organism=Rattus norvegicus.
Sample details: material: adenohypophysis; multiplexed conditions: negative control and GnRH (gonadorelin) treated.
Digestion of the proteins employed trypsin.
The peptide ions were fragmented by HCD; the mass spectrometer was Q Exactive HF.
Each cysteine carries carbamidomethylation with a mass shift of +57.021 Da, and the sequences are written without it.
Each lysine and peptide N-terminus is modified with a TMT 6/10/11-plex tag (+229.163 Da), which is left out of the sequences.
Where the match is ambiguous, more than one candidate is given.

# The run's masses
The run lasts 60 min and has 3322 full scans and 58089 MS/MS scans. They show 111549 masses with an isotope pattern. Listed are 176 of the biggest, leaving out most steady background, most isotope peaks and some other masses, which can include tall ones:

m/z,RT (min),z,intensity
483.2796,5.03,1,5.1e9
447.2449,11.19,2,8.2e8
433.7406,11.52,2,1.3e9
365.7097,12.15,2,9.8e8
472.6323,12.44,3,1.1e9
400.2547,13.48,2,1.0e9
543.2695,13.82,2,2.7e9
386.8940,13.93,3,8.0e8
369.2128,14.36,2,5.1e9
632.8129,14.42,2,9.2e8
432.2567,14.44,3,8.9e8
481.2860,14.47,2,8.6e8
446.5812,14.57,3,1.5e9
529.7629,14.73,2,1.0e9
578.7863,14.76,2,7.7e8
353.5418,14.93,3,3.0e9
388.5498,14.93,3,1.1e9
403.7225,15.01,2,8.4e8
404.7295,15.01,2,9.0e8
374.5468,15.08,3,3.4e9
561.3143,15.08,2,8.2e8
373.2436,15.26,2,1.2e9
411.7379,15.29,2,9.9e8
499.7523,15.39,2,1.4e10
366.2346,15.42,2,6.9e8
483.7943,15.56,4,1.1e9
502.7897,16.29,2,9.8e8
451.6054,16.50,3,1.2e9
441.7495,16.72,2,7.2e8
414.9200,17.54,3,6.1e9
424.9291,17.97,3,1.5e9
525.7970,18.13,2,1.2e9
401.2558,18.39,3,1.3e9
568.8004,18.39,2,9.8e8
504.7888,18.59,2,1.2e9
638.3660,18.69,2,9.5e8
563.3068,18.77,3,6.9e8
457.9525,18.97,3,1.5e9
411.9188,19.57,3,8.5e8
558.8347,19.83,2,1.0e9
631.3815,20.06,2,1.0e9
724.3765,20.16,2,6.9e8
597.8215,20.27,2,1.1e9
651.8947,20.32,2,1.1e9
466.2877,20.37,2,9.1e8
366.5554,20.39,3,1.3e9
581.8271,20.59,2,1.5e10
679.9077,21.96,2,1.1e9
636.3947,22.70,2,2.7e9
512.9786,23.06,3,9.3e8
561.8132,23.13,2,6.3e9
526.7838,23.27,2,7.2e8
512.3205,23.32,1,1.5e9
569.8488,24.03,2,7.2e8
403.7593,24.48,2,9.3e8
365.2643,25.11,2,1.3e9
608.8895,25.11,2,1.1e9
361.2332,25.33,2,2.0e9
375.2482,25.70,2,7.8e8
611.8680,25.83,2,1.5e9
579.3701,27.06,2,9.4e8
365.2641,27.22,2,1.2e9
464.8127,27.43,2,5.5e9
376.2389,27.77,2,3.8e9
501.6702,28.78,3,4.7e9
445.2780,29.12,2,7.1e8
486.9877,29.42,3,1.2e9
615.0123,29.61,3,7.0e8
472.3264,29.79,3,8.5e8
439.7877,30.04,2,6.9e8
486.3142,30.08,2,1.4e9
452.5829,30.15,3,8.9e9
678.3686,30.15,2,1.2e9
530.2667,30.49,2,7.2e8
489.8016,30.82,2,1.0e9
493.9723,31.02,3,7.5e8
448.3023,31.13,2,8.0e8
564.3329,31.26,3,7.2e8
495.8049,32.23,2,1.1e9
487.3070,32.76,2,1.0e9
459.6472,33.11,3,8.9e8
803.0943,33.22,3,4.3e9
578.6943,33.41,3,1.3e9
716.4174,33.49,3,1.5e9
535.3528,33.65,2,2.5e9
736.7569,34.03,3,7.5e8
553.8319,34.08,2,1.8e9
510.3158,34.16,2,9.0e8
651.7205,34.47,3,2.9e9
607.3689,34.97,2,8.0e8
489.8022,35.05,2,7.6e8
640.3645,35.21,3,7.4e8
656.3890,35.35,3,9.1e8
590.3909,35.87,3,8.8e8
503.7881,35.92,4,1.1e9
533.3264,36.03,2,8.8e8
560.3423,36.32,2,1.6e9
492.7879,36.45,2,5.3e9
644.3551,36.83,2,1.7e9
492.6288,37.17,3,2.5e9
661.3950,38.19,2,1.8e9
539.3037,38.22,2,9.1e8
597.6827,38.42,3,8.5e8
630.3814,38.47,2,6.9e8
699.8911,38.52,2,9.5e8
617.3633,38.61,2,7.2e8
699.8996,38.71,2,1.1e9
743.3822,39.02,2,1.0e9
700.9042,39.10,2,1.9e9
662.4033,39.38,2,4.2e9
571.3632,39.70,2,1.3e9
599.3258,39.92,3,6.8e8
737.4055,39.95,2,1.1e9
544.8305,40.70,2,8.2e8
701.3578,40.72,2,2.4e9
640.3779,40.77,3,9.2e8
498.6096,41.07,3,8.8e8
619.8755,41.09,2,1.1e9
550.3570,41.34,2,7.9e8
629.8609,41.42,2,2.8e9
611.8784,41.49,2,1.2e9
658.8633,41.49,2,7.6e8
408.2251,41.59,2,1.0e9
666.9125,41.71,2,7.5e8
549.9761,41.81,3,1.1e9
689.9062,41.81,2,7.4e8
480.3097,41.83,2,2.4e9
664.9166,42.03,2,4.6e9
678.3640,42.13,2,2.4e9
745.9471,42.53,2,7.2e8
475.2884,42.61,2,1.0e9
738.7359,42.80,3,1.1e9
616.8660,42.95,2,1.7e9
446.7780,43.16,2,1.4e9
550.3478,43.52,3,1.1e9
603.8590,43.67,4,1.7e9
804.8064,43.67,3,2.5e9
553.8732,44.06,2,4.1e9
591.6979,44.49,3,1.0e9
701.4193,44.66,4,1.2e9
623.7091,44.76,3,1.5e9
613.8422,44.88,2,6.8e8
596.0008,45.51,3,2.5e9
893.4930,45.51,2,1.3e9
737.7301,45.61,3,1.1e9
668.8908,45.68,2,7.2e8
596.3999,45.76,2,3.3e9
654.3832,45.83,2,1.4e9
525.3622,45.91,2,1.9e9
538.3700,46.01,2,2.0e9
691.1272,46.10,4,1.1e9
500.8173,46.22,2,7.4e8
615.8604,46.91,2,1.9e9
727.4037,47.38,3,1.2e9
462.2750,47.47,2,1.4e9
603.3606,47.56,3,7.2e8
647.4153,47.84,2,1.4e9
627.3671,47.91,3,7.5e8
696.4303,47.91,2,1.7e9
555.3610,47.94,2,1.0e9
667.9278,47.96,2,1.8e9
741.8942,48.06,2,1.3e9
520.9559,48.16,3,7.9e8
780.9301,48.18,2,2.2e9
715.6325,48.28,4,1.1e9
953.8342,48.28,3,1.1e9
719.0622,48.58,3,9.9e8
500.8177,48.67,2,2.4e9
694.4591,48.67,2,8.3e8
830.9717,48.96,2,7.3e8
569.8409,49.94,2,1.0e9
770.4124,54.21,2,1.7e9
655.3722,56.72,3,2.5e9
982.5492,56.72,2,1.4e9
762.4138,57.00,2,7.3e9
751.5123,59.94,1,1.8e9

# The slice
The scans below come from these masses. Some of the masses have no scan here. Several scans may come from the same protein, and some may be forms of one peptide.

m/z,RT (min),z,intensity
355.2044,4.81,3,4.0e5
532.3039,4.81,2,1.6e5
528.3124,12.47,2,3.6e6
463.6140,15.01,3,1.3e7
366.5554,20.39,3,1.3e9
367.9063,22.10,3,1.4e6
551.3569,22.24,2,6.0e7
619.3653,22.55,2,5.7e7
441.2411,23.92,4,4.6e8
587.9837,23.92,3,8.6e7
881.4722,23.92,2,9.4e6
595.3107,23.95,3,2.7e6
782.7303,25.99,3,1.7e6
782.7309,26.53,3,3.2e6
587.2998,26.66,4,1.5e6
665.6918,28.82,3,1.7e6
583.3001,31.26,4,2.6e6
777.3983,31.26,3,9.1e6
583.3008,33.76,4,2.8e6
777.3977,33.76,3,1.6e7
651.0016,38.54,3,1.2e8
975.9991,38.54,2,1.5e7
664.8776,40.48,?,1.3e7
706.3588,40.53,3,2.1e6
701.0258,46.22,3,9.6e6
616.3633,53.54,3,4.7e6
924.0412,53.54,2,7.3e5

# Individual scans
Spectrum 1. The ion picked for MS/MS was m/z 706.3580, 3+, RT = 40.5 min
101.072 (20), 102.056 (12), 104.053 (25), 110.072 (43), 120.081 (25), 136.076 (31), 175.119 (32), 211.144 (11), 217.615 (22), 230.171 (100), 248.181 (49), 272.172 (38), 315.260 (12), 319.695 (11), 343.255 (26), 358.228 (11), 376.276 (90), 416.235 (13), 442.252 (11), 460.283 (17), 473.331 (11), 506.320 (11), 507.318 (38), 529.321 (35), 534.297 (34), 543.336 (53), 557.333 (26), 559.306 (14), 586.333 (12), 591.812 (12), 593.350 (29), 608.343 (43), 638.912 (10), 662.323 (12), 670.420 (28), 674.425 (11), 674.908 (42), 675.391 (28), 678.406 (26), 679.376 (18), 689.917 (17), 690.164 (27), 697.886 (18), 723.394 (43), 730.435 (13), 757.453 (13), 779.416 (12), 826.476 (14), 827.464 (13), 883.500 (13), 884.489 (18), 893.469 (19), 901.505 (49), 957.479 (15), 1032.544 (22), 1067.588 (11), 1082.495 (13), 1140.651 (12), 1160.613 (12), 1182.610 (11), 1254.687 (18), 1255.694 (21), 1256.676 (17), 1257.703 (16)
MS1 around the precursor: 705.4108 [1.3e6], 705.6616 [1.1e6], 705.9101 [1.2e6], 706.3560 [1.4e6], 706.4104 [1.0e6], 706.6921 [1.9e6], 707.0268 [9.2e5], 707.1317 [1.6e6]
Best hit: PMVISSGMQSM(+15.99)DTMK 0.99
From: N-acetylneuraminate-9-phosphate synthase (Nans, A0A8I6GKW3)
Fragment annotation: 376.28 is y1 +K, 507.32 is y2 +M, 723.39 is y4 +DT, 557.33 is b3 +PMV, 670.42 is b4 +I, 757.45 is b5 +S, 901.51 is b7 +SG, 1032.54 is b8 +M, 1160.61 is b9 +Q, 893.47 is y6-64, 826.48 is b6-18, 883.50 is b7-18, 101.07 is imm Q, 104.05 is imm M, 230.17 is whole tag

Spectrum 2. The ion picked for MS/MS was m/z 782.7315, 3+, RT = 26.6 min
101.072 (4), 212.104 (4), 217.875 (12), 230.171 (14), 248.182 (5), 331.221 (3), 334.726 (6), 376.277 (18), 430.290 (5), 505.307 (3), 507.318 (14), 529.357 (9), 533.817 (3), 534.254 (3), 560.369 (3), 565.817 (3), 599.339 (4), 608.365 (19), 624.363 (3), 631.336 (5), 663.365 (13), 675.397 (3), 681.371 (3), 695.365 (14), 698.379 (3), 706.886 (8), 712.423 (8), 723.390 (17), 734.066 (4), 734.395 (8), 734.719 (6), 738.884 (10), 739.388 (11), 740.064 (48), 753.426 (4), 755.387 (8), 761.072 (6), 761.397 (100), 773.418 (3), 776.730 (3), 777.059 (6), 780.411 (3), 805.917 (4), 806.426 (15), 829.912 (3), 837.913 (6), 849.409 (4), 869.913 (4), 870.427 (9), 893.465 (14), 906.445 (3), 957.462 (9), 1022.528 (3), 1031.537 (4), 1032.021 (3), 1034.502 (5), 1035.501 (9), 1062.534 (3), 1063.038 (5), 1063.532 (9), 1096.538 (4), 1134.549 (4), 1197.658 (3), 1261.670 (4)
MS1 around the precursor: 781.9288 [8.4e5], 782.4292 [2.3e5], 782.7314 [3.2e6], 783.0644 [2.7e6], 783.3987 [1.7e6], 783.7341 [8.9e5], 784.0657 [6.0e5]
Compared with scan 1, this peptide measures about 229.12 Da heavier. Recurring here: that scan's y1, y2 and y4. Moved by the same mass: scan 1's b8 to 1261.67 (b10 here).
Best hit: GRPM(+15.99)VISSGMQSM(+15.99)DTMK 0.80; GRPMVISSGM(+15.99)QSM(+15.99)DTMK 0.20
Same sequence; the site is what is uncertain.
From: N-acetylneuraminate-9-phosphate synthase (Nans, A0A8I6GKW3)
Fragment annotation (top candidate): 376.28 is y1 +K, 507.32 is y2 +M, 608.37 is y3 +T, 723.39 is y4 +D, 870.43 is y5 +M(+15.99), 957.46 is y6 +S, 565.82 is b9(2+), 1261.67 is b10 +M, 631.34 is b10(2+), 695.37 is b11(2+) +Q, 738.88 is b12(2+) +S, 869.91 is b14(2+) +M(+15.99)D, 806.43 is y5-64, 893.47 is y6-64, 534.25 is y7-18(2+), 1197.66 is b10-64, 761.40 is prec-64(3+), 776.73 is prec-18(3+), 777.06 is prec-17(3+), 101.07 is imm Q, 230.17 is whole tag, 739.39 is b12(2+) 13C

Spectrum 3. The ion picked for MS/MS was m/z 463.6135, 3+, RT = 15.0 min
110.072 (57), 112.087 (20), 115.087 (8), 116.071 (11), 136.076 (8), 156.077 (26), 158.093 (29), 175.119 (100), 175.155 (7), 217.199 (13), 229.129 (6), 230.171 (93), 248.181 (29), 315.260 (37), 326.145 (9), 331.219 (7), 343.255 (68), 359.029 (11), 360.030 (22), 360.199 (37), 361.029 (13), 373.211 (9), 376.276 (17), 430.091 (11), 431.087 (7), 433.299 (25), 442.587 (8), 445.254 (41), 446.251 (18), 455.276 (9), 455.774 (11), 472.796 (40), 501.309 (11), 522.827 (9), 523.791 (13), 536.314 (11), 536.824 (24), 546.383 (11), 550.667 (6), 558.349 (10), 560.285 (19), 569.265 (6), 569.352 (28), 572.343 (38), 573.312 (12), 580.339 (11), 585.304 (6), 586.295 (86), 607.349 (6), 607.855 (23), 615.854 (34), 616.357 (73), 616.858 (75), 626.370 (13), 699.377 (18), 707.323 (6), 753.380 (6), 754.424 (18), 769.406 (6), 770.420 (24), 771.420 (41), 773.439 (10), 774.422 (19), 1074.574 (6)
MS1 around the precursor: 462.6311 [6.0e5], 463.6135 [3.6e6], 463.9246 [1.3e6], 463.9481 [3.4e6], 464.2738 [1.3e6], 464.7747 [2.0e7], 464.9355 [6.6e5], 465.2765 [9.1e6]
Best hit: IKEDGAAAR 0.99
From: Synaptojanin-2-binding protein (Synj2bp, Q9WVJ4)
Fragment annotation: 175.12 is y1 +R, 445.25 is y5, 560.29 is y6 +D, 523.79 is y8(2+) +KE, 343.26 is b1 +I, 472.80 is b4(2+) +KED, 501.31 is b5(2+) +G, 536.82 is b6(2+) +A, 572.34 is b7(2+) +A, 607.86 is b8(2+) +A, 158.09 is y1-17, 229.13 is y2-17, 315.26 is a1, 112.09 is imm R-17, 230.17 is whole tag

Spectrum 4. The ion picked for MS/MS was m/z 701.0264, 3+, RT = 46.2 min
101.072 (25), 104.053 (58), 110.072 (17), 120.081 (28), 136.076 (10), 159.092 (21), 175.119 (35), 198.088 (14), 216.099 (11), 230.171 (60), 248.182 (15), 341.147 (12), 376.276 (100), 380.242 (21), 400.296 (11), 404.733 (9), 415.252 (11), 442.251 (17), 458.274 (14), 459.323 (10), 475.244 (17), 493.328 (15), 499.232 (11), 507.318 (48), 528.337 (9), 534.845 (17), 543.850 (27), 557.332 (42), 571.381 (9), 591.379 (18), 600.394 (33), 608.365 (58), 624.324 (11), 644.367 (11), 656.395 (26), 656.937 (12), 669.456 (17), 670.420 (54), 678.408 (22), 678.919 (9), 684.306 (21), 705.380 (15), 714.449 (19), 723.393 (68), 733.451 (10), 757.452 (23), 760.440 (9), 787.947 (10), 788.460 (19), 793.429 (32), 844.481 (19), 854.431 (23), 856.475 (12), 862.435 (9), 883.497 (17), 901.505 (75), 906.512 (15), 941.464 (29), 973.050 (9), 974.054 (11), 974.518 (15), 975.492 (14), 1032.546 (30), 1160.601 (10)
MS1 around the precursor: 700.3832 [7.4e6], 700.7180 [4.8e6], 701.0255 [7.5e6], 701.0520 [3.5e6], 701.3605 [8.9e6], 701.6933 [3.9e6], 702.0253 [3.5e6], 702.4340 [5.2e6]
Compared with scan 1, the neutral mass is about 15.99 Da lighter. Recurring here: scan 1's b4, b5, b7, b8, b9, y1, y2 and y4.
Best hit: PMVISSGMQSMDTMK 0.99
From: N-acetylneuraminate-9-phosphate synthase (Nans, A0A8I6GKW3)
Fragment annotation: 376.28 is y1 +K, 507.32 is y2 +M, 608.37 is y3 +T, 723.39 is y4 +D, 854.43 is y5 +M, 941.46 is y6 +S, 557.33 is b3 +PMV, 670.42 is b4 +I, 757.45 is b5 +S, 844.48 is b6 +S, 901.51 is b7 +G, 1032.55 is b8 +M, 1160.60 is b9 +Q, 705.38 is y4-18, 883.50 is b7-18, 198.09 is int(QS-18), 216.10 is int(QS), 101.07 is imm Q, 104.05 is imm M, 230.17 is whole tag

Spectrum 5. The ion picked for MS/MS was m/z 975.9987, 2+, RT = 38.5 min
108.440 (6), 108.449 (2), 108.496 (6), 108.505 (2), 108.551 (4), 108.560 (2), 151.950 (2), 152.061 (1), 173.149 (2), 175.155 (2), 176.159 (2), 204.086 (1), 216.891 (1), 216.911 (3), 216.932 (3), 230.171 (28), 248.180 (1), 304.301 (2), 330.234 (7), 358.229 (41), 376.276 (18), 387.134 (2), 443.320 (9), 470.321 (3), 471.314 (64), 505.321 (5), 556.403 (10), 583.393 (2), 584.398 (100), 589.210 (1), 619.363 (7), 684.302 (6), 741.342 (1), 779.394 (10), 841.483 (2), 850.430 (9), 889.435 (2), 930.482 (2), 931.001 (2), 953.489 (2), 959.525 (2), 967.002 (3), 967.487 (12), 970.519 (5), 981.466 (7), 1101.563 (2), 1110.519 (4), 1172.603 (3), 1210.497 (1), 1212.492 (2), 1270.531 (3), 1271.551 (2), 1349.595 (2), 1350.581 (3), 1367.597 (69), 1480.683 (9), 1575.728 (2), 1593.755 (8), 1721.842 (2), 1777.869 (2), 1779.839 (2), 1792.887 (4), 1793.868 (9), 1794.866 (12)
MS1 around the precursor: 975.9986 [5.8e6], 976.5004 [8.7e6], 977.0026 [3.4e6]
Best hit: QLLPCEMACNEK 0.99
From: N-acetylneuraminate-9-phosphate synthase (Nans, A0A8I6GKW3)
Fragment annotation: 376.28 is y1 +K, 505.32 is y2 +E, 619.36 is y3 +N, 779.39 is y4 +C, 850.43 is y5 +A, 981.47 is y6 +M, 1110.52 is y7 +E, 1367.60 is y9 +PC, 684.30 is y9(2+), 1480.68 is y10 +L, 1593.76 is y11 +L, 358.23 is b1 +Q, 471.31 is b2 +L, 584.40 is b3 +L, 841.48 is b5 +PC, 970.52 is b6 +E, 1101.56 is b7 +M, 1172.60 is b8 +A, 1575.73 is b11 +CNE, 1349.60 is y9-18, 1350.58 is y9-17, 953.49 is b6-17, 330.23 is a1, 443.32 is a2, 556.40 is a3, 967.49 is prec-17(2+), 387.13 is int(PCE), 589.21 is int(PCEMA), 230.17 is whole tag

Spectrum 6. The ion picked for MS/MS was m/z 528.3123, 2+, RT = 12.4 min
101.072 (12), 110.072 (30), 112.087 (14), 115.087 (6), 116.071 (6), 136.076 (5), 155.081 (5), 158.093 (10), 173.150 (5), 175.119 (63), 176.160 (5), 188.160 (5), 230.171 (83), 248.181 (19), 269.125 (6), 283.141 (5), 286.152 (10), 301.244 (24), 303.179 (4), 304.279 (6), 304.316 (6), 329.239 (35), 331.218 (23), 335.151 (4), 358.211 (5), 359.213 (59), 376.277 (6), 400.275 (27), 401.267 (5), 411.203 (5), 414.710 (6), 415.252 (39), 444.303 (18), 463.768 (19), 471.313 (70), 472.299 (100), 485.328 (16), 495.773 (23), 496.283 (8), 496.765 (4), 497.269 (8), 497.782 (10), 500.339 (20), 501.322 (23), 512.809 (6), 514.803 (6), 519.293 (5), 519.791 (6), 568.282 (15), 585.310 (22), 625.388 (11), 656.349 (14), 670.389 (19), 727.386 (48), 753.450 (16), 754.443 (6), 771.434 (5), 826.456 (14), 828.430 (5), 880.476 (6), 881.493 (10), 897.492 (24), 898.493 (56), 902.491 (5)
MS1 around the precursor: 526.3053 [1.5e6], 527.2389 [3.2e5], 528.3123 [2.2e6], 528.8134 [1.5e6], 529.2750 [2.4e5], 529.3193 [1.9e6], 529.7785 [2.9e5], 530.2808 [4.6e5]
Best hit: VAAPGQQR 0.99
From: Cytosolic iron-sulfur assembly component 3 (Ciao3, Q5BK18)
Fragment annotation: 175.12 is y1 +R, 303.18 is y2 +Q, 585.31 is y5 +PGQ, 656.35 is y6 +A, 727.39 is y7 +A, 329.24 is b1 +V, 400.28 is b2 +A, 471.31 is b3 +A, 625.39 is b5 +PG, 753.45 is b6 +Q, 158.09 is y1-17, 286.15 is y2-17, 568.28 is y5-17, 301.24 is a1, 283.14 is int(PGQ), 101.07 is imm Q, 112.09 is imm R-17, 230.17 is whole tag

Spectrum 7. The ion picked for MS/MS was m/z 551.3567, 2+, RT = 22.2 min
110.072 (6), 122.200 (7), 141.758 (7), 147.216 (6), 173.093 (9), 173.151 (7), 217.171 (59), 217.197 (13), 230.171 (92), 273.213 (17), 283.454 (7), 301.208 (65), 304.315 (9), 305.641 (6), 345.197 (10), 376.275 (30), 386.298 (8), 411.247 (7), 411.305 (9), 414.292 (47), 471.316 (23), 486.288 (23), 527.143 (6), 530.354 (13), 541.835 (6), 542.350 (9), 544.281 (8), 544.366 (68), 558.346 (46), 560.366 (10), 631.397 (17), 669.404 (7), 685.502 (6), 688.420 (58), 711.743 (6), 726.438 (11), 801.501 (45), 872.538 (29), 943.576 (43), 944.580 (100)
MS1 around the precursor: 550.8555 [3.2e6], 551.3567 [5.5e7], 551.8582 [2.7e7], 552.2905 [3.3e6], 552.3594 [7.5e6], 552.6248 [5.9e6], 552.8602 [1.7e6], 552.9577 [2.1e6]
Best hit: ALGSPAK 0.98
From: N-acetylneuraminate-9-phosphate synthase (Nans, A0A8I6GKW3)
Fragment annotation: 376.28 is y1 +K, 544.37 is y3 +PA, 631.40 is y4 +S, 688.42 is y5 +G, 801.50 is y6 +L, 301.21 is b1 +A, 414.29 is b2 +L, 471.32 is b3 +G, 558.35 is b4 +S, 726.44 is b6 +PA, 273.21 is a1, 386.30 is a2, 530.35 is a4, 542.35 is prec-18(2+), 230.17 is whole tag

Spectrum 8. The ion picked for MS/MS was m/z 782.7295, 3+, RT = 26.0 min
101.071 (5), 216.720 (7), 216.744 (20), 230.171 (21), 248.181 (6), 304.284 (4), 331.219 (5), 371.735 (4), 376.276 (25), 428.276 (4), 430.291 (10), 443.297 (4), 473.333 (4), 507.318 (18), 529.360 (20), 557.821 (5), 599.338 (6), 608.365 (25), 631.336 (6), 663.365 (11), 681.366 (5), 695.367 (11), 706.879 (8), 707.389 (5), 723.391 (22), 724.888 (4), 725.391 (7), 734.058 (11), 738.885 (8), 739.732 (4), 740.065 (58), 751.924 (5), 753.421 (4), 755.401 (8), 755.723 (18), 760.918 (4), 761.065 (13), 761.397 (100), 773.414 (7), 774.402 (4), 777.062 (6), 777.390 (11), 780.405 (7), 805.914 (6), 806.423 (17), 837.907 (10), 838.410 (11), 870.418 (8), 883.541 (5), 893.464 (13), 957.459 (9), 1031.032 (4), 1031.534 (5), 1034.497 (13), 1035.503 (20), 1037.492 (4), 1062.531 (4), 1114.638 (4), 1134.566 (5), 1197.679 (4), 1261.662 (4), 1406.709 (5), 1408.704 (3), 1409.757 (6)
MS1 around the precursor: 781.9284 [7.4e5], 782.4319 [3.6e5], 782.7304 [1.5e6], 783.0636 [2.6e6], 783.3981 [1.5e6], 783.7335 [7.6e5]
Compared with scan 1, the neutral mass is about 229.11 Da heavier. Shared peaks include scan 1's y1, y2 and y4. Moved by the same mass: that scan's b8 to 1261.66 (b10 here).
Best hit: GRPMVISSGM(+15.99)QSM(+15.99)DTMK 0.99
From: N-acetylneuraminate-9-phosphate synthase (Nans, A0A8I6GKW3)
Fragment annotation: 376.28 is y1 +K, 507.32 is y2 +M, 608.37 is y3 +T, 723.39 is y4 +D, 870.42 is y5 +M(+15.99), 957.46 is y6 +S, 838.41 is y13(2+), 443.30 is b2 +GR, 883.54 is b6, 1114.64 is b9 +SSG, 557.82 is b9(2+), 1261.66 is b10 +M(+15.99), 631.34 is b10(2+), 695.37 is b11(2+) +Q, 738.89 is b12(2+) +S, 893.46 is y6-64, 753.42 is b5-17, 761.40 is prec-64(3+), 777.06 is prec-17(3+), 101.07 is imm Q, 230.17 is whole tag

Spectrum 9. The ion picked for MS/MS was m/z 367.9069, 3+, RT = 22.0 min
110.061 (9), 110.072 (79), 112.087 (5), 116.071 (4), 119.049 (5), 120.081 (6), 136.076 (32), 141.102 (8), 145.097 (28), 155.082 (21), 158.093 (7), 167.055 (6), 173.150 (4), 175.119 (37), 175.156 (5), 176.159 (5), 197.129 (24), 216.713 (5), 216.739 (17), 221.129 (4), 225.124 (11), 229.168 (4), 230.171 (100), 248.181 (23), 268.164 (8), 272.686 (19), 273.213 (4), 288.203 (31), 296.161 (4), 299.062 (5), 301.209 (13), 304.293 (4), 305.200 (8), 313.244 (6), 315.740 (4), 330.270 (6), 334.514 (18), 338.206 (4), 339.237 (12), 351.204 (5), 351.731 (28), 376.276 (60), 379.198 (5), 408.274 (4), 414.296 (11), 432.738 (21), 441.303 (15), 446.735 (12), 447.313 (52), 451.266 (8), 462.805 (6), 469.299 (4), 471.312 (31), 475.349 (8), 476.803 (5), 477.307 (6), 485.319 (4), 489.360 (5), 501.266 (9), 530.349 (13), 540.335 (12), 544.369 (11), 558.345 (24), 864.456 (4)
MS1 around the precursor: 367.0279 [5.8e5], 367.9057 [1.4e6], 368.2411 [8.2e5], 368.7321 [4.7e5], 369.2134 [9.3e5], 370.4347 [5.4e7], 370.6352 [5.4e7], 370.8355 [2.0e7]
Same neutral mass as scan 7, in a different charge state and at about the same time. Recurring here: that scan's b1, b2, b3, b4, y1 and y3.
Best hit: ALGSPAK 0.95
From: N-acetylneuraminate-9-phosphate synthase (Nans, A0A8I6GKW3)
Fragment annotation: 376.28 is y1 +K, 447.31 is y2 +A, 544.37 is y3 +P, 272.69 is y3(2+), 301.21 is b1 +A, 414.30 is b2 +L, 471.31 is b3 +G, 558.35 is b4 +S, 540.34 is b4-18, 273.21 is a1, 530.35 is a4, 230.17 is whole tag

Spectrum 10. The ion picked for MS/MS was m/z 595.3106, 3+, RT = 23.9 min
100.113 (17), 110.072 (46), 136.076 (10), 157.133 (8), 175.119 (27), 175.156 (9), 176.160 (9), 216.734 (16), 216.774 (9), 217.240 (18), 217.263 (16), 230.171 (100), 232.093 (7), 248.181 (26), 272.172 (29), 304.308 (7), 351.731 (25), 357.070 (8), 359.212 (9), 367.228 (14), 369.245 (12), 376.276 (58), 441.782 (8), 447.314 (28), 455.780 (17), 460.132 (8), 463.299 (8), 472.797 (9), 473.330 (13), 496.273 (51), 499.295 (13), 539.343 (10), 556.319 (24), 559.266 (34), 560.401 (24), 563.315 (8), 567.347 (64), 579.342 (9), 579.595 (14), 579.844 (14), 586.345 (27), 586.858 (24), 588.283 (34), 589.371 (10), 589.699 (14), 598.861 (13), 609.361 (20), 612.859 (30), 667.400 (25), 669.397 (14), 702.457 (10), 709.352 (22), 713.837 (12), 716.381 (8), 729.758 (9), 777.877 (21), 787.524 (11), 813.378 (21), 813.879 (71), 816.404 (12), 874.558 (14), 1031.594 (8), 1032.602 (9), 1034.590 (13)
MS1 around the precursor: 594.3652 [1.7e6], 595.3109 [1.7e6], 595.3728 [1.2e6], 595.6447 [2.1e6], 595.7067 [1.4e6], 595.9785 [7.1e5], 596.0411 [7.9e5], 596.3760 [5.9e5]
Best hit: HLEFSHDQYK, carrying a sodium ion in place of a proton (+21.982 Da) at an undetermined site 0.90
From: N-acetylneuraminate-9-phosphate synthase (Nans, A0A8I6GKW3)
Fragment annotation: 376.28 is y1 +K, 539.34 is y2 +Y, 667.40 is y3 +Q, 588.28 is y7(2+), 709.35 is y9(2+) +LE, 367.23 is b1 +H, 609.36 is b3 +LE, 559.27 is b7(2+), 110.07 is imm H, 136.08 is imm Y, 230.17 is whole tag

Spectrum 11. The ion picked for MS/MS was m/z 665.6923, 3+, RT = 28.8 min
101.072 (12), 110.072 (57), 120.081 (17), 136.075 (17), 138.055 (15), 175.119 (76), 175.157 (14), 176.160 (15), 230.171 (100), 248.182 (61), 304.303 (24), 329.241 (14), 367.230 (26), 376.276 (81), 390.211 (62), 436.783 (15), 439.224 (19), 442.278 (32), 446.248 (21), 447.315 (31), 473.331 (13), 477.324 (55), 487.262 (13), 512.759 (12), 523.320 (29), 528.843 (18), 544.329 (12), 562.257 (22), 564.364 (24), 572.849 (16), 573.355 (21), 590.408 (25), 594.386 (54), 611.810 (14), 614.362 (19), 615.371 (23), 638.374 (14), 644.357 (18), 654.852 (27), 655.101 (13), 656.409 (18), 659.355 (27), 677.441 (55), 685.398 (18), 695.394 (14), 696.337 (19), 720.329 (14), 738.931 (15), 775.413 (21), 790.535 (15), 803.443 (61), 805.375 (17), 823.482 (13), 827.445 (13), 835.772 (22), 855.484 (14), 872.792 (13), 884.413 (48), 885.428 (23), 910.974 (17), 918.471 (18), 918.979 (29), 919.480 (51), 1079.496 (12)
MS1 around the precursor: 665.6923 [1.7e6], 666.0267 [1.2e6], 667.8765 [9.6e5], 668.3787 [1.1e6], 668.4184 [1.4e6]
Best hit: TDKIEVMNTDGTGR 0.99
From: Low-density lipoprotein receptor-related protein (Lrp6, A0A0G2K0H3)
Fragment annotation: 175.12 is y1 +R, 390.21 is y4 +GTG, 720.33 is y7 +NTD, 1079.50 is y10 +EVM, 775.41 is y12(2+) +KI, 446.25 is b2 +TD, 523.32 is b5(2+) +KIE, 572.85 is b6(2+) +V, 638.37 is b7(2+) +M, 695.39 is b8(2+) +N, 803.44 is b10(2+) +TD, 910.97 is b13(2+) +GTG, 230.17 is whole tag, 573.36 is b6(2+) 13C

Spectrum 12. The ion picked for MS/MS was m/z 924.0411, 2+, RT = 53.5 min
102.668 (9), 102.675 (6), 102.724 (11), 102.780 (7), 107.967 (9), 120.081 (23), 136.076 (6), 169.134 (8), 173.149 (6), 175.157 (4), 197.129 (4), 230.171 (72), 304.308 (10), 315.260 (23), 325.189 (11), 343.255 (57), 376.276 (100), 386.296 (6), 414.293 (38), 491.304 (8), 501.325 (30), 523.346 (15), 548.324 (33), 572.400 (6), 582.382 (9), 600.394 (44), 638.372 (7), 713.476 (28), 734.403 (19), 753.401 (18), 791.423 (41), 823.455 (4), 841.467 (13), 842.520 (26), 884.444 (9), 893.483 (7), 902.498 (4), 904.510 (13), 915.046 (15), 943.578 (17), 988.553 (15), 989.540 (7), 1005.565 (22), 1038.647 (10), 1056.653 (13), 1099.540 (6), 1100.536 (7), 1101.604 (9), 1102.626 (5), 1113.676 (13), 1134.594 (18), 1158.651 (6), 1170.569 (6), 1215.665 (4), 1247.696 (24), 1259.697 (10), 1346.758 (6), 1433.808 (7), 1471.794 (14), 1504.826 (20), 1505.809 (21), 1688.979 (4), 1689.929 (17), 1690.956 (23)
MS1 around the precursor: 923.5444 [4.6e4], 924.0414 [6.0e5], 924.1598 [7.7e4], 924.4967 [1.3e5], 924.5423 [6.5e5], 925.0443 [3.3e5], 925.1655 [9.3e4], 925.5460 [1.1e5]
Best hit: IASVIETLGWGDK 0.99
From: PNMA family member 8B (Pnma8b, D3ZQN3)
Fragment annotation: 376.28 is y1 +K, 491.30 is y2 +D, 548.32 is y3 +G, 734.40 is y4 +W, 791.42 is y5 +G, 904.51 is y6 +L, 1005.57 is y7 +T, 1134.59 is y8 +E, 1247.70 is y9 +I, 1346.76 is y10 +V, 1504.83 is y12 +AS, 343.26 is b1 +I, 414.29 is b2 +A, 501.33 is b3 +S, 600.39 is b4 +V, 713.48 is b5 +I, 842.52 is b6 +E, 943.58 is b7 +T, 1056.65 is b8 +L, 1113.68 is b9 +G, 1471.79 is b12 +WGD, 582.38 is b4-18, 1038.65 is b8-18, 315.26 is a1, 386.30 is a2, 572.40 is a4, 915.05 is prec-18(2+), 230.17 is whole tag

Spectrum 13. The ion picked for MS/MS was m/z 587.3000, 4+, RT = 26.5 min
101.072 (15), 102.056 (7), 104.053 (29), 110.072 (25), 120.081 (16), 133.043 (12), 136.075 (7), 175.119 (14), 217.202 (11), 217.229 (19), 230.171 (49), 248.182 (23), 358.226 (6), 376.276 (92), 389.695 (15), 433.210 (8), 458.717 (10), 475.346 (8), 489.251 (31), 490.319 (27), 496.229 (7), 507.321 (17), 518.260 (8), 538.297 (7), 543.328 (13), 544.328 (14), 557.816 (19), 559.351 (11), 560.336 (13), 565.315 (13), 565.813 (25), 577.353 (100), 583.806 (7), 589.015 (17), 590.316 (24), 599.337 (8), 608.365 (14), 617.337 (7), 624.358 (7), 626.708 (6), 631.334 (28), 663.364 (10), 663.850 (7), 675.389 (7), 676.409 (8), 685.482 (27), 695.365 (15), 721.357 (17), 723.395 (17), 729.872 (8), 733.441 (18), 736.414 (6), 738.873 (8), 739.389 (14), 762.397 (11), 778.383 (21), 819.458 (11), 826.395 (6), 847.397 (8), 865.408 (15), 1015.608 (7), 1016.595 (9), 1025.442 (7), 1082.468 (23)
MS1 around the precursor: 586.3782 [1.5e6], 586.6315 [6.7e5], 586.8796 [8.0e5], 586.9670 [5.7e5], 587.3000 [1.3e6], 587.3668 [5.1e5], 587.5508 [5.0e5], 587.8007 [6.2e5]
Same neutral mass as scan 8, at another charge and at about the same time. A modification may sit on another residue here, which would move the fragments between the two sites. The peaks in common include that scan's b10(2+), b11(2+), b12(2+), y1, y2, y3 and y4.
Best hit: GRPM(+15.99)VISSGMQSM(+15.99)DTMK 0.60; GRPMVISSGM(+15.99)QSM(+15.99)DTMK 0.30
Same sequence; the site is what is uncertain.
From: N-acetylneuraminate-9-phosphate synthase (Nans, A0A8I6GKW3)
Fragment annotation (top candidate): 376.28 is y1 +K, 507.32 is y2 +M, 608.37 is y3 +T, 723.40 is y4 +D, 565.81 is b9(2+), 631.33 is b10(2+) +M, 695.37 is b11(2+) +Q, 738.87 is b12(2+) +S, 729.87 is b12-18(2+), 101.07 is imm Q, 104.05 is imm M, 230.17 is whole tag

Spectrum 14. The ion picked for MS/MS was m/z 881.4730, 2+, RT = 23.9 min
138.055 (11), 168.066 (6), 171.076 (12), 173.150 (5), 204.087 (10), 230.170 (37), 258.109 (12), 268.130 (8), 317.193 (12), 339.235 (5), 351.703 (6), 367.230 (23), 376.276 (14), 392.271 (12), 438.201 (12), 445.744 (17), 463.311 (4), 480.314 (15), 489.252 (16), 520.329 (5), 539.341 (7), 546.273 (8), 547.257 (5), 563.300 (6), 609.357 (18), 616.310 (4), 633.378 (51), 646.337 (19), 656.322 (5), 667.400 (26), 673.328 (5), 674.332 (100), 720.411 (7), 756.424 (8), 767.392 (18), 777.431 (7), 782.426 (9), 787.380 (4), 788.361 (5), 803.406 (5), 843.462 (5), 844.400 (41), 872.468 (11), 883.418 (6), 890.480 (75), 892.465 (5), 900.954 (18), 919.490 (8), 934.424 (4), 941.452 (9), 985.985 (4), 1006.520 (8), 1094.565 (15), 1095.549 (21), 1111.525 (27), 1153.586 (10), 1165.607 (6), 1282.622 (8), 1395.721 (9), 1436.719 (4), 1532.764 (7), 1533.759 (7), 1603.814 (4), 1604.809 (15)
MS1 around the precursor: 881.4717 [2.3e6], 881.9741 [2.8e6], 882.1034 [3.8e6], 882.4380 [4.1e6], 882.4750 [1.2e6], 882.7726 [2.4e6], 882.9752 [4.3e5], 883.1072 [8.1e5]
Compared with scan 10, the neutral mass is about 21.98 Da lighter. Recurring here: that scan's b1, b3, y1, y2 and y3.
Best hit: HLEFSHDQYK 0.99
From: N-acetylneuraminate-9-phosphate synthase (Nans, A0A8I6GKW3)
Fragment annotation: 376.28 is y1 +K, 539.34 is y2 +Y, 667.40 is y3 +Q, 782.43 is y4 +D, 919.49 is y5 +H, 1006.52 is y6 +S, 1153.59 is y7 +F, 1282.62 is y8 +E, 1395.72 is y9 +L, 367.23 is b1 +H, 480.31 is b2 +L, 609.36 is b3 +E, 756.42 is b4 +F, 843.46 is b5 +S, 1095.55 is b7 +HD, 339.24 is a1, 872.47 is prec-18(2+), 230.17 is whole tag

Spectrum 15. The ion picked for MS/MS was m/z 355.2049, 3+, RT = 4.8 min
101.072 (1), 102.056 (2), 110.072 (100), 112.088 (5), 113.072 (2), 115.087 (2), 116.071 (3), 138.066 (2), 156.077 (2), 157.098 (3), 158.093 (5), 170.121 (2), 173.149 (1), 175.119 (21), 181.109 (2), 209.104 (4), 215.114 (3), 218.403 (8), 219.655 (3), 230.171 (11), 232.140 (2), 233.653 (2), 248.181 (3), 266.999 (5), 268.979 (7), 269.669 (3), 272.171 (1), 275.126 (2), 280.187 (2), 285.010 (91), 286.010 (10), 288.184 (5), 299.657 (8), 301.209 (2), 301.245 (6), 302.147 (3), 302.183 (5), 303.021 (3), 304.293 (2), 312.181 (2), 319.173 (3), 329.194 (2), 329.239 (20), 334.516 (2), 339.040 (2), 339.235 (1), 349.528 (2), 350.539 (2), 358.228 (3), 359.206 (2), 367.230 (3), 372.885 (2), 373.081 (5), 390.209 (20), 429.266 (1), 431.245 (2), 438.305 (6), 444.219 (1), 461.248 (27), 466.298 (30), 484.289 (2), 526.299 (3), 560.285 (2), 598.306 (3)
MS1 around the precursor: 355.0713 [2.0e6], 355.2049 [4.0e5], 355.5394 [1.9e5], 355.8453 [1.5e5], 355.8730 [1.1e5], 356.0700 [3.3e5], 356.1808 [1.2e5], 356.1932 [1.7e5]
Best hit: VHHAASGR 0.99
From: Galactose mutarotase (Galm, Q66HG4)
Fragment annotation: 175.12 is y1 +R, 232.14 is y2 +G, 319.17 is y3 +S, 390.21 is y4 +A, 461.25 is y5 +A, 598.31 is y6 +H, 299.66 is y6(2+), 329.24 is b1 +V, 466.30 is b2 +H, 233.65 is b2(2+), 302.18 is b3(2+) +H, 158.09 is y1-17, 215.11 is y2-17, 302.15 is y3-17, 444.22 is y5-17, 301.25 is a1, 438.31 is a2, 349.53 is prec-17(3+), 181.11 is int(HA-28), 209.10 is int(HA), 275.13 is int(HH), 110.07 is imm H, 112.09 is imm R-17, 230.17 is whole tag

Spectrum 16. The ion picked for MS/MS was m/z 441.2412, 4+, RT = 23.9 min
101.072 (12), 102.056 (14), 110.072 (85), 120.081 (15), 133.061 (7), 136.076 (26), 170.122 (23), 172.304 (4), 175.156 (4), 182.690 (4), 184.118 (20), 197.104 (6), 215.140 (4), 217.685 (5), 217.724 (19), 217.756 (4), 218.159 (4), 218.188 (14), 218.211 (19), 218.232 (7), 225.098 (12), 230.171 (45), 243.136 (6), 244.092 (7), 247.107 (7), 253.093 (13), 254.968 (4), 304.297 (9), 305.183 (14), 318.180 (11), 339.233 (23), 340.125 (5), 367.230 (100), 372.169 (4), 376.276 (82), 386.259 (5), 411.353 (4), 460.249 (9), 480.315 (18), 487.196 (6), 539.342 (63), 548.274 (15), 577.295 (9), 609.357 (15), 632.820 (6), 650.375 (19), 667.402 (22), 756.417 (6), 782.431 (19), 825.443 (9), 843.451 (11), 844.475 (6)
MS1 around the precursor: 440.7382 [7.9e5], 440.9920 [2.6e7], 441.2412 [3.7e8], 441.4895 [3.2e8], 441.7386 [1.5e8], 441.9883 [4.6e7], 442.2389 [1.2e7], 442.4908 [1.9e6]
The same neutral mass as scan 14, at another charge and at about the same time. The peaks in common include scan 14's b2, b3, b4, b5, y1, y2, y3 and y4.
Best hit: HLEFSHDQYK 0.99
From: N-acetylneuraminate-9-phosphate synthase (Nans, A0A8I6GKW3)
Fragment annotation: 376.28 is y1 +K, 539.34 is y2 +Y, 667.40 is y3 +Q, 782.43 is y4 +D, 460.25 is y5(2+) +H, 577.30 is y7(2+) +FS, 367.23 is b1 +H, 184.12 is b1(2+), 480.32 is b2 +L, 609.36 is b3 +E, 305.18 is b3(2+), 756.42 is b4 +F, 843.45 is b5 +S, 548.27 is b7(2+) +HD, 650.38 is y3-17, 632.82 is y8-18(2+), 825.44 is b5-18, 339.23 is a1, 197.10 is int(SH-28), 215.14 is int(LE-28), 225.10 is int(SH), 243.14 is int(LE), 244.09 is int(DQ), 253.09 is int(HD), 340.13 is int(SHD), 372.17 is int(FSH), 487.20 is int(FSHD), 101.07 is imm Q, 102.06 is imm E, 110.07 is imm H, 120.08 is imm F, 136.08 is imm Y, 230.17 is whole tag

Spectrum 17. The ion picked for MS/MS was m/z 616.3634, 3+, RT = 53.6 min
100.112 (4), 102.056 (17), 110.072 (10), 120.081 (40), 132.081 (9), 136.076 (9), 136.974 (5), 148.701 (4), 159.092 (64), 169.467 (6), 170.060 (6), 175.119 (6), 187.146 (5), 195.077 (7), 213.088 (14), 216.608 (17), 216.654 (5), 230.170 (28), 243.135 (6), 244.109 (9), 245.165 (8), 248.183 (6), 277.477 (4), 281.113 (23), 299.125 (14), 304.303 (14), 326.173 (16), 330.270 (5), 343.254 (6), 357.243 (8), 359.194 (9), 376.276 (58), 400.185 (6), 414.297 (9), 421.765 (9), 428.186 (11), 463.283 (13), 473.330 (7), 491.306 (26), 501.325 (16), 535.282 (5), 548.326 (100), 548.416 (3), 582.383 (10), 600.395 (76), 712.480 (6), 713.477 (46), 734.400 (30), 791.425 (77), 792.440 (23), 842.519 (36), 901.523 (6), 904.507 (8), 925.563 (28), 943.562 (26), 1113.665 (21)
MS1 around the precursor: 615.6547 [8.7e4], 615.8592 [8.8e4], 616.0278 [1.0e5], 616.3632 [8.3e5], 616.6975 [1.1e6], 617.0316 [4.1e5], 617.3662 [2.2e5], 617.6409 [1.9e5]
Same neutral mass as scan 12, at another charge and at about the same time. Recurring here: that scan's b7, b9, y1, y2, y3, y4, y5 and y6.
Best hit: IASVIETLGWGDK 0.99
From: PNMA family member 8B (Pnma8b, D3ZQN3)
Fragment annotation: 376.28 is y1 +K, 491.31 is y2 +D, 548.33 is y3 +G, 734.40 is y4 +W, 791.43 is y5 +G, 904.51 is y6 +L, 343.25 is b1 +I, 414.30 is b2 +A, 501.33 is b3 +S, 600.40 is b4 +V, 713.48 is b5 +I, 842.52 is b6 +E, 943.56 is b7 +T, 1113.67 is b9 +LG, 359.19 is y4-17(2+), 582.38 is b4-18, 925.56 is b7-18, 473.33 is a3, 243.14 is int(IE), 244.11 is int(GW), 102.06 is imm E, 159.09 is imm W, 230.17 is whole tag

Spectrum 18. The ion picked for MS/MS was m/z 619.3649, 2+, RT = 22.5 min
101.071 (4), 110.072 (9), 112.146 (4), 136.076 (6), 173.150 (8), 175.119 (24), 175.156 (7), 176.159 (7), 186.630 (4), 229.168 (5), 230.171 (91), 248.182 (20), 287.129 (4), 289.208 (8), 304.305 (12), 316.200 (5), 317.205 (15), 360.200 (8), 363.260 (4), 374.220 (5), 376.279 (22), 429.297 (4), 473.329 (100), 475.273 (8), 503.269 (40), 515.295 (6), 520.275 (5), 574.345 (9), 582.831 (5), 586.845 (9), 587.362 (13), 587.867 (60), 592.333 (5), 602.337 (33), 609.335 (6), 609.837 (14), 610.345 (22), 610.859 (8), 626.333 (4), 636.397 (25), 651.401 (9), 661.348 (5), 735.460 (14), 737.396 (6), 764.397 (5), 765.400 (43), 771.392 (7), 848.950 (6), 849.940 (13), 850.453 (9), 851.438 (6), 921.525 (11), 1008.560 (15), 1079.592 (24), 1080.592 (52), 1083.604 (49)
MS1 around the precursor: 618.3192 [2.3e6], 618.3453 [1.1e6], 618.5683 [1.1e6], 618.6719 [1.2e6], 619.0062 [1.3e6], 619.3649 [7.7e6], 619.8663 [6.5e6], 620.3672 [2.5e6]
Best hit: SGEVYPK 0.99
From: Galactose mutarotase (Galm, Q66HG4)
Fragment annotation: 376.28 is y1 +K, 473.33 is y2 +P, 636.40 is y3 +Y, 735.46 is y4 +V, 921.53 is y6 +GE, 317.21 is b1 +S, 374.22 is b2 +G, 503.27 is b3 +E, 602.34 is b4 +V, 765.40 is b5 +Y, 289.21 is a1, 475.27 is a3, 574.35 is a4, 610.86 is prec-17(2+), 136.08 is imm Y, 230.17 is whole tag

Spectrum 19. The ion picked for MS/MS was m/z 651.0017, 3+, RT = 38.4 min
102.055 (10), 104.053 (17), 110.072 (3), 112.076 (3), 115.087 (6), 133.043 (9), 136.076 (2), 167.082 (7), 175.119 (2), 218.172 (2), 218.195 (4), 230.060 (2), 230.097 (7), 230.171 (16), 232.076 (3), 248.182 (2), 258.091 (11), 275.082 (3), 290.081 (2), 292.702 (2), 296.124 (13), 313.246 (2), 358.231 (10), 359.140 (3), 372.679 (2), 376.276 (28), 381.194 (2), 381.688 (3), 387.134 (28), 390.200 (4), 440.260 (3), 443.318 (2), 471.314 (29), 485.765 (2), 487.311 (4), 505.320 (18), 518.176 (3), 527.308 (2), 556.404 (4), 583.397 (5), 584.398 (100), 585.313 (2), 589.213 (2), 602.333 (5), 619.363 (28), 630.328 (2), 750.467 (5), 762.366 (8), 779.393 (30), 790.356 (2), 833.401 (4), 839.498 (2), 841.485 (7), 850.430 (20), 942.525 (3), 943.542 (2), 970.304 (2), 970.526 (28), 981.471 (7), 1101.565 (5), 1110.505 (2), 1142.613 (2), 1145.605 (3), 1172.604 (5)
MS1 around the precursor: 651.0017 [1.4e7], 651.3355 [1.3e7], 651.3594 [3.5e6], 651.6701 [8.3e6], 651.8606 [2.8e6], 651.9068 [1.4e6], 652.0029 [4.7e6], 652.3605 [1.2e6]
The same neutral mass as scan 5, in a different charge state and at about the same time. Recurring here: that scan's b8, y1, y2, y3, y4, y5, y6 and y7.
Best hit: QLLPCEMACNEK 0.99
From: N-acetylneuraminate-9-phosphate synthase (Nans, A0A8I6GKW3)
Fragment annotation: 376.28 is y1 +K, 505.32 is y2 +E, 619.36 is y3 +N, 779.39 is y4 +C, 390.20 is y4(2+), 850.43 is y5 +A, 981.47 is y6 +M, 1110.51 is y7 +E, 358.23 is b1 +Q, 471.31 is b2 +L, 584.40 is b3 +L, 841.49 is b5 +PC, 970.53 is b6 +E, 1101.57 is b7 +M, 1172.60 is b8 +A, 487.31 is y2-18, 602.33 is y3-17, 762.37 is y4-17, 381.19 is y4-18(2+), 381.69 is y4-17(2+), 833.40 is y5-17, 443.32 is a2, 556.40 is a3, 942.53 is a6, 230.10 is int(PC-28), 232.08 is int(AC), 258.09 is int(PC), 275.08 is int(CN), 290.08 is int(CE), 387.13 is int(PCE), 518.18 is int(PCEM), 589.21 is int(PCEMA), 102.06 is imm E, 104.05 is imm M, 133.04 is imm C(cam), 230.17 is whole tag

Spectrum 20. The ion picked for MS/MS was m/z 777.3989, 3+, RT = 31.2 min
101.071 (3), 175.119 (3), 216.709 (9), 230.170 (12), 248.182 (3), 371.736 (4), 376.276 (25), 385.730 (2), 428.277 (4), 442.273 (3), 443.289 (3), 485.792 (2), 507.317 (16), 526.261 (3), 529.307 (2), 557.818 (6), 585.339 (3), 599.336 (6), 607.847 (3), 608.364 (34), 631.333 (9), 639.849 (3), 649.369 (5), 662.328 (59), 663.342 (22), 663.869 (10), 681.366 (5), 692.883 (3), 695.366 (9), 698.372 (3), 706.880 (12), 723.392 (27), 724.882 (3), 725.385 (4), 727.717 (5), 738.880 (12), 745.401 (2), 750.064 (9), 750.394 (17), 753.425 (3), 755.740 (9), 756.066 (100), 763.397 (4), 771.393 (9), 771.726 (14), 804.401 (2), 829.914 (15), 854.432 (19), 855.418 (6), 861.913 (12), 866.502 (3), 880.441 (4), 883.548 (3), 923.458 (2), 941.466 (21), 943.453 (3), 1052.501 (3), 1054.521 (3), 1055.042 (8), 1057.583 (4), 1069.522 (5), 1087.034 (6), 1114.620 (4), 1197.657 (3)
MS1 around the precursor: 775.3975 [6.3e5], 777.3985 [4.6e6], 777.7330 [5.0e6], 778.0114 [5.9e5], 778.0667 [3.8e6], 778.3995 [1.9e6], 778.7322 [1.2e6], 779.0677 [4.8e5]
Compared with scan 8, the neutral mass is about 15.99 Da lighter. The peaks in common include scan 8's b9(2+), b10(2+), b11(2+), b12(2+), y1, y2, y3 and y4. Shifted by that mass: that scan's y5 to 854.43, y6 to 941.47.
Best hit: GRPMVISSGM(+15.99)QSMDTMK 0.99
From: N-acetylneuraminate-9-phosphate synthase (Nans, A0A8I6GKW3)
Fragment annotation: 376.28 is y1 +K, 507.32 is y2 +M, 608.36 is y3 +T, 723.39 is y4 +D, 854.43 is y5 +M, 941.47 is y6 +S, 1069.52 is y7 +Q, 443.29 is b2 +GR, 385.73 is b5(2+) +PMV, 883.55 is b6 +I, 442.27 is b6(2+), 485.79 is b7(2+) +S, 529.31 is b8(2+) +S, 1114.62 is b9 +G, 557.82 is b9(2+), 631.33 is b10(2+) +M(+15.99), 695.37 is b11(2+) +Q, 738.88 is b12(2+) +S, 804.40 is b13(2+) +M, 861.91 is b14(2+) +D, 923.46 is y6-18, 1052.50 is y7-17, 526.26 is y7-18(2+), 753.43 is b5-17, 866.50 is b6-17, 1197.66 is b10-64, 756.07 is prec-64(3+), 771.39 is prec-18(3+), 771.73 is prec-17(3+), 101.07 is imm Q, 230.17 is whole tag

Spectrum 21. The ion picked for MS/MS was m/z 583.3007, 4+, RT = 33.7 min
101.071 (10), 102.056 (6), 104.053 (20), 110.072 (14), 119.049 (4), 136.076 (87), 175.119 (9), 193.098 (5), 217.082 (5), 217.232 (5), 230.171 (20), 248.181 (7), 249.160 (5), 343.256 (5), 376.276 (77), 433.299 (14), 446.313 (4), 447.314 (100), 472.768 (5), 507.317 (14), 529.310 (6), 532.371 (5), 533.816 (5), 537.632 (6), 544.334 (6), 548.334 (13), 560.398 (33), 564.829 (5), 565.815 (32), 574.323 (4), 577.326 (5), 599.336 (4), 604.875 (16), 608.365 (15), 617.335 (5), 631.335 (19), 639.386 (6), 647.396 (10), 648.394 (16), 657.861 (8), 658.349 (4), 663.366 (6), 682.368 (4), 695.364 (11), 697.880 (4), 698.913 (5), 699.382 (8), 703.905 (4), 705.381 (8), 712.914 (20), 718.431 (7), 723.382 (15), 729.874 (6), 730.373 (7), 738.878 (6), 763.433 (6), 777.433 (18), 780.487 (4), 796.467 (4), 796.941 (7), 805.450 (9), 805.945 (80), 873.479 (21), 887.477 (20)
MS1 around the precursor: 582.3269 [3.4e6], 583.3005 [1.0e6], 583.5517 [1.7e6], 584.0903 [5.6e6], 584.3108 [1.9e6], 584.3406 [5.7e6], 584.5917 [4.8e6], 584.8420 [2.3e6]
Same neutral mass as scan 20, in a different charge state, but 2 min later. A modification may sit on another residue here, which would move the fragments between the two sites. The peaks in common include that scan's b10(2+), b11(2+), b12(2+), y1, y2 and y3.
Best hit: GRPM(+15.99)VISSGMQSMDTMK 0.85; GRPMVISSGM(+15.99)QSMDTMK 0.10
Same sequence; the site is what is uncertain.
From: N-acetylneuraminate-9-phosphate synthase (Nans, A0A8I6GKW3)
Fragment annotation (top candidate): 376.28 is y1 +K, 507.32 is y2 +M, 608.37 is y3 +T, 565.82 is b9(2+), 631.34 is b10(2+) +M, 695.36 is b11(2+) +Q, 738.88 is b12(2+) +S, 705.38 is y4-18, 729.87 is b12-18(2+), 730.37 is b12-17(2+), 101.07 is imm Q, 104.05 is imm M, 230.17 is whole tag

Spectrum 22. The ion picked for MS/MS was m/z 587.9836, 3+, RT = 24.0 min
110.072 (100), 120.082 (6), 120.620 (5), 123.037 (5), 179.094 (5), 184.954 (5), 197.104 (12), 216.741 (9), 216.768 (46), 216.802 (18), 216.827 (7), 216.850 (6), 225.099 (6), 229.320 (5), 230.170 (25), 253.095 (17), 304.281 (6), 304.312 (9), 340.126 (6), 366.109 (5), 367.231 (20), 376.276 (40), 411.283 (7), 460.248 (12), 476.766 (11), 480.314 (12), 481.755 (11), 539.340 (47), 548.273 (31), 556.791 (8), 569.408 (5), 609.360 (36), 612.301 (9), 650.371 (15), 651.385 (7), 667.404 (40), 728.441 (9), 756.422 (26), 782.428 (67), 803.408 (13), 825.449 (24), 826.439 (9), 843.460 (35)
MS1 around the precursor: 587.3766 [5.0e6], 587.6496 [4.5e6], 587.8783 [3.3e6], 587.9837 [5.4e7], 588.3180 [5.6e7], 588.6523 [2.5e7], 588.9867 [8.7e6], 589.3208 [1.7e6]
Same neutral mass as scan 14, at another charge and at about the same time. Recurring here: that scan's b2, b3, b4, b5, y1, y2, y3 and y4.
Best hit: HLEFSHDQYK 0.99
From: N-acetylneuraminate-9-phosphate synthase (Nans, A0A8I6GKW3)
Fragment annotation: 376.28 is y1 +K, 539.34 is y2 +Y, 667.40 is y3 +Q, 782.43 is y4 +D, 460.25 is y5(2+) +H, 367.23 is b1 +H, 480.31 is b2 +L, 609.36 is b3 +E, 756.42 is b4 +F, 843.46 is b5 +S, 548.27 is b7(2+) +HD, 612.30 is b8(2+) +Q, 650.37 is y3-17, 825.45 is b5-18, 481.76 is b6-18(2+), 197.10 is int(SH-28), 225.10 is int(SH), 253.10 is int(HD), 340.13 is int(SHD), 110.07 is imm H, 120.08 is imm F, 230.17 is whole tag

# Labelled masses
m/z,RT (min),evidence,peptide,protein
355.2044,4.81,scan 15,VHHAASGR,Galm
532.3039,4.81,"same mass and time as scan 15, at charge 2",VHHAASGR,Galm
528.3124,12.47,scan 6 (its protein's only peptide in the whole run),VAAPGQQR,Ciao3 (rests on one peptide)
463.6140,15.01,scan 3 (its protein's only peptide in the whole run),IKEDGAAAR,Synj2bp (rests on one peptide)
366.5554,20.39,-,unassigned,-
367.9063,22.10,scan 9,ALGSPAK,Nans
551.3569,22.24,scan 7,ALGSPAK,Nans
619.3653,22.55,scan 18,SGEVYPK,Galm
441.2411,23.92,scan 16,HLEFSHDQYK,Nans
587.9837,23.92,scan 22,HLEFSHDQYK,Nans
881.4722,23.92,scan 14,HLEFSHDQYK,Nans
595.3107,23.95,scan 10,"HLEFSHDQYK and a sodium ion in place of a proton (+21.982 Da), position not fixed by the fragments",Nans
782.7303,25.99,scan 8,GRPMVISSGM(+15.99)QSM(+15.99)DTMK,Nans
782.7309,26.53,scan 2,GRPM(+15.99)VISSGMQSM(+15.99)DTMK (site uncertain),Nans
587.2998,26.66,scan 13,GRPM(+15.99)VISSGMQSM(+15.99)DTMK (site uncertain),Nans
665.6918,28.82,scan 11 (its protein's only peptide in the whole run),TDKIEVMNTDGTGR,Lrp6 (rests on one peptide)
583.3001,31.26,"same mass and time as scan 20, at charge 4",GRPMVISSGM(+15.99)QSMDTMK,Nans
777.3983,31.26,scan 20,GRPMVISSGM(+15.99)QSMDTMK,Nans
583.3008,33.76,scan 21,GRPM(+15.99)VISSGMQSMDTMK (site uncertain),Nans
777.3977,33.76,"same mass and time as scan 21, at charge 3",GRPM(+15.99)VISSGMQSMDTMK (site uncertain),Nans
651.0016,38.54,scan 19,QLLPCEMACNEK,Nans
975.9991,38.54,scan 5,QLLPCEMACNEK,Nans
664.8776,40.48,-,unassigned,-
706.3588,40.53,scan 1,PMVISSGMQSM(+15.99)DTMK,Nans
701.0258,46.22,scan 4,PMVISSGMQSMDTMK,Nans
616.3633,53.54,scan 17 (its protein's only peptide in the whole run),IASVIETLGWGDK,Pnma8b (rests on one peptide)
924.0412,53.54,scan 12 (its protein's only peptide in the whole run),IASVIETLGWGDK,Pnma8b (rests on one peptide)

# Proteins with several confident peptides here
- Scans 1, 2, 4, 5, 7, 8, 9, 10, 13, 14, 16, 19, 20, 21 and 22: 5 peptides of N-acetylneuraminate-9-phosphate synthase (Nans, A0A8I6GKW3). These scans cover residues 87-96, 150-166 and 272-290 of its 363 residues.
- Scans 15 and 18: 2 peptides of Galactose mutarotase (Galm, Q66HG4). These scans cover residues 260-267 and 294-300 of its 342 residues.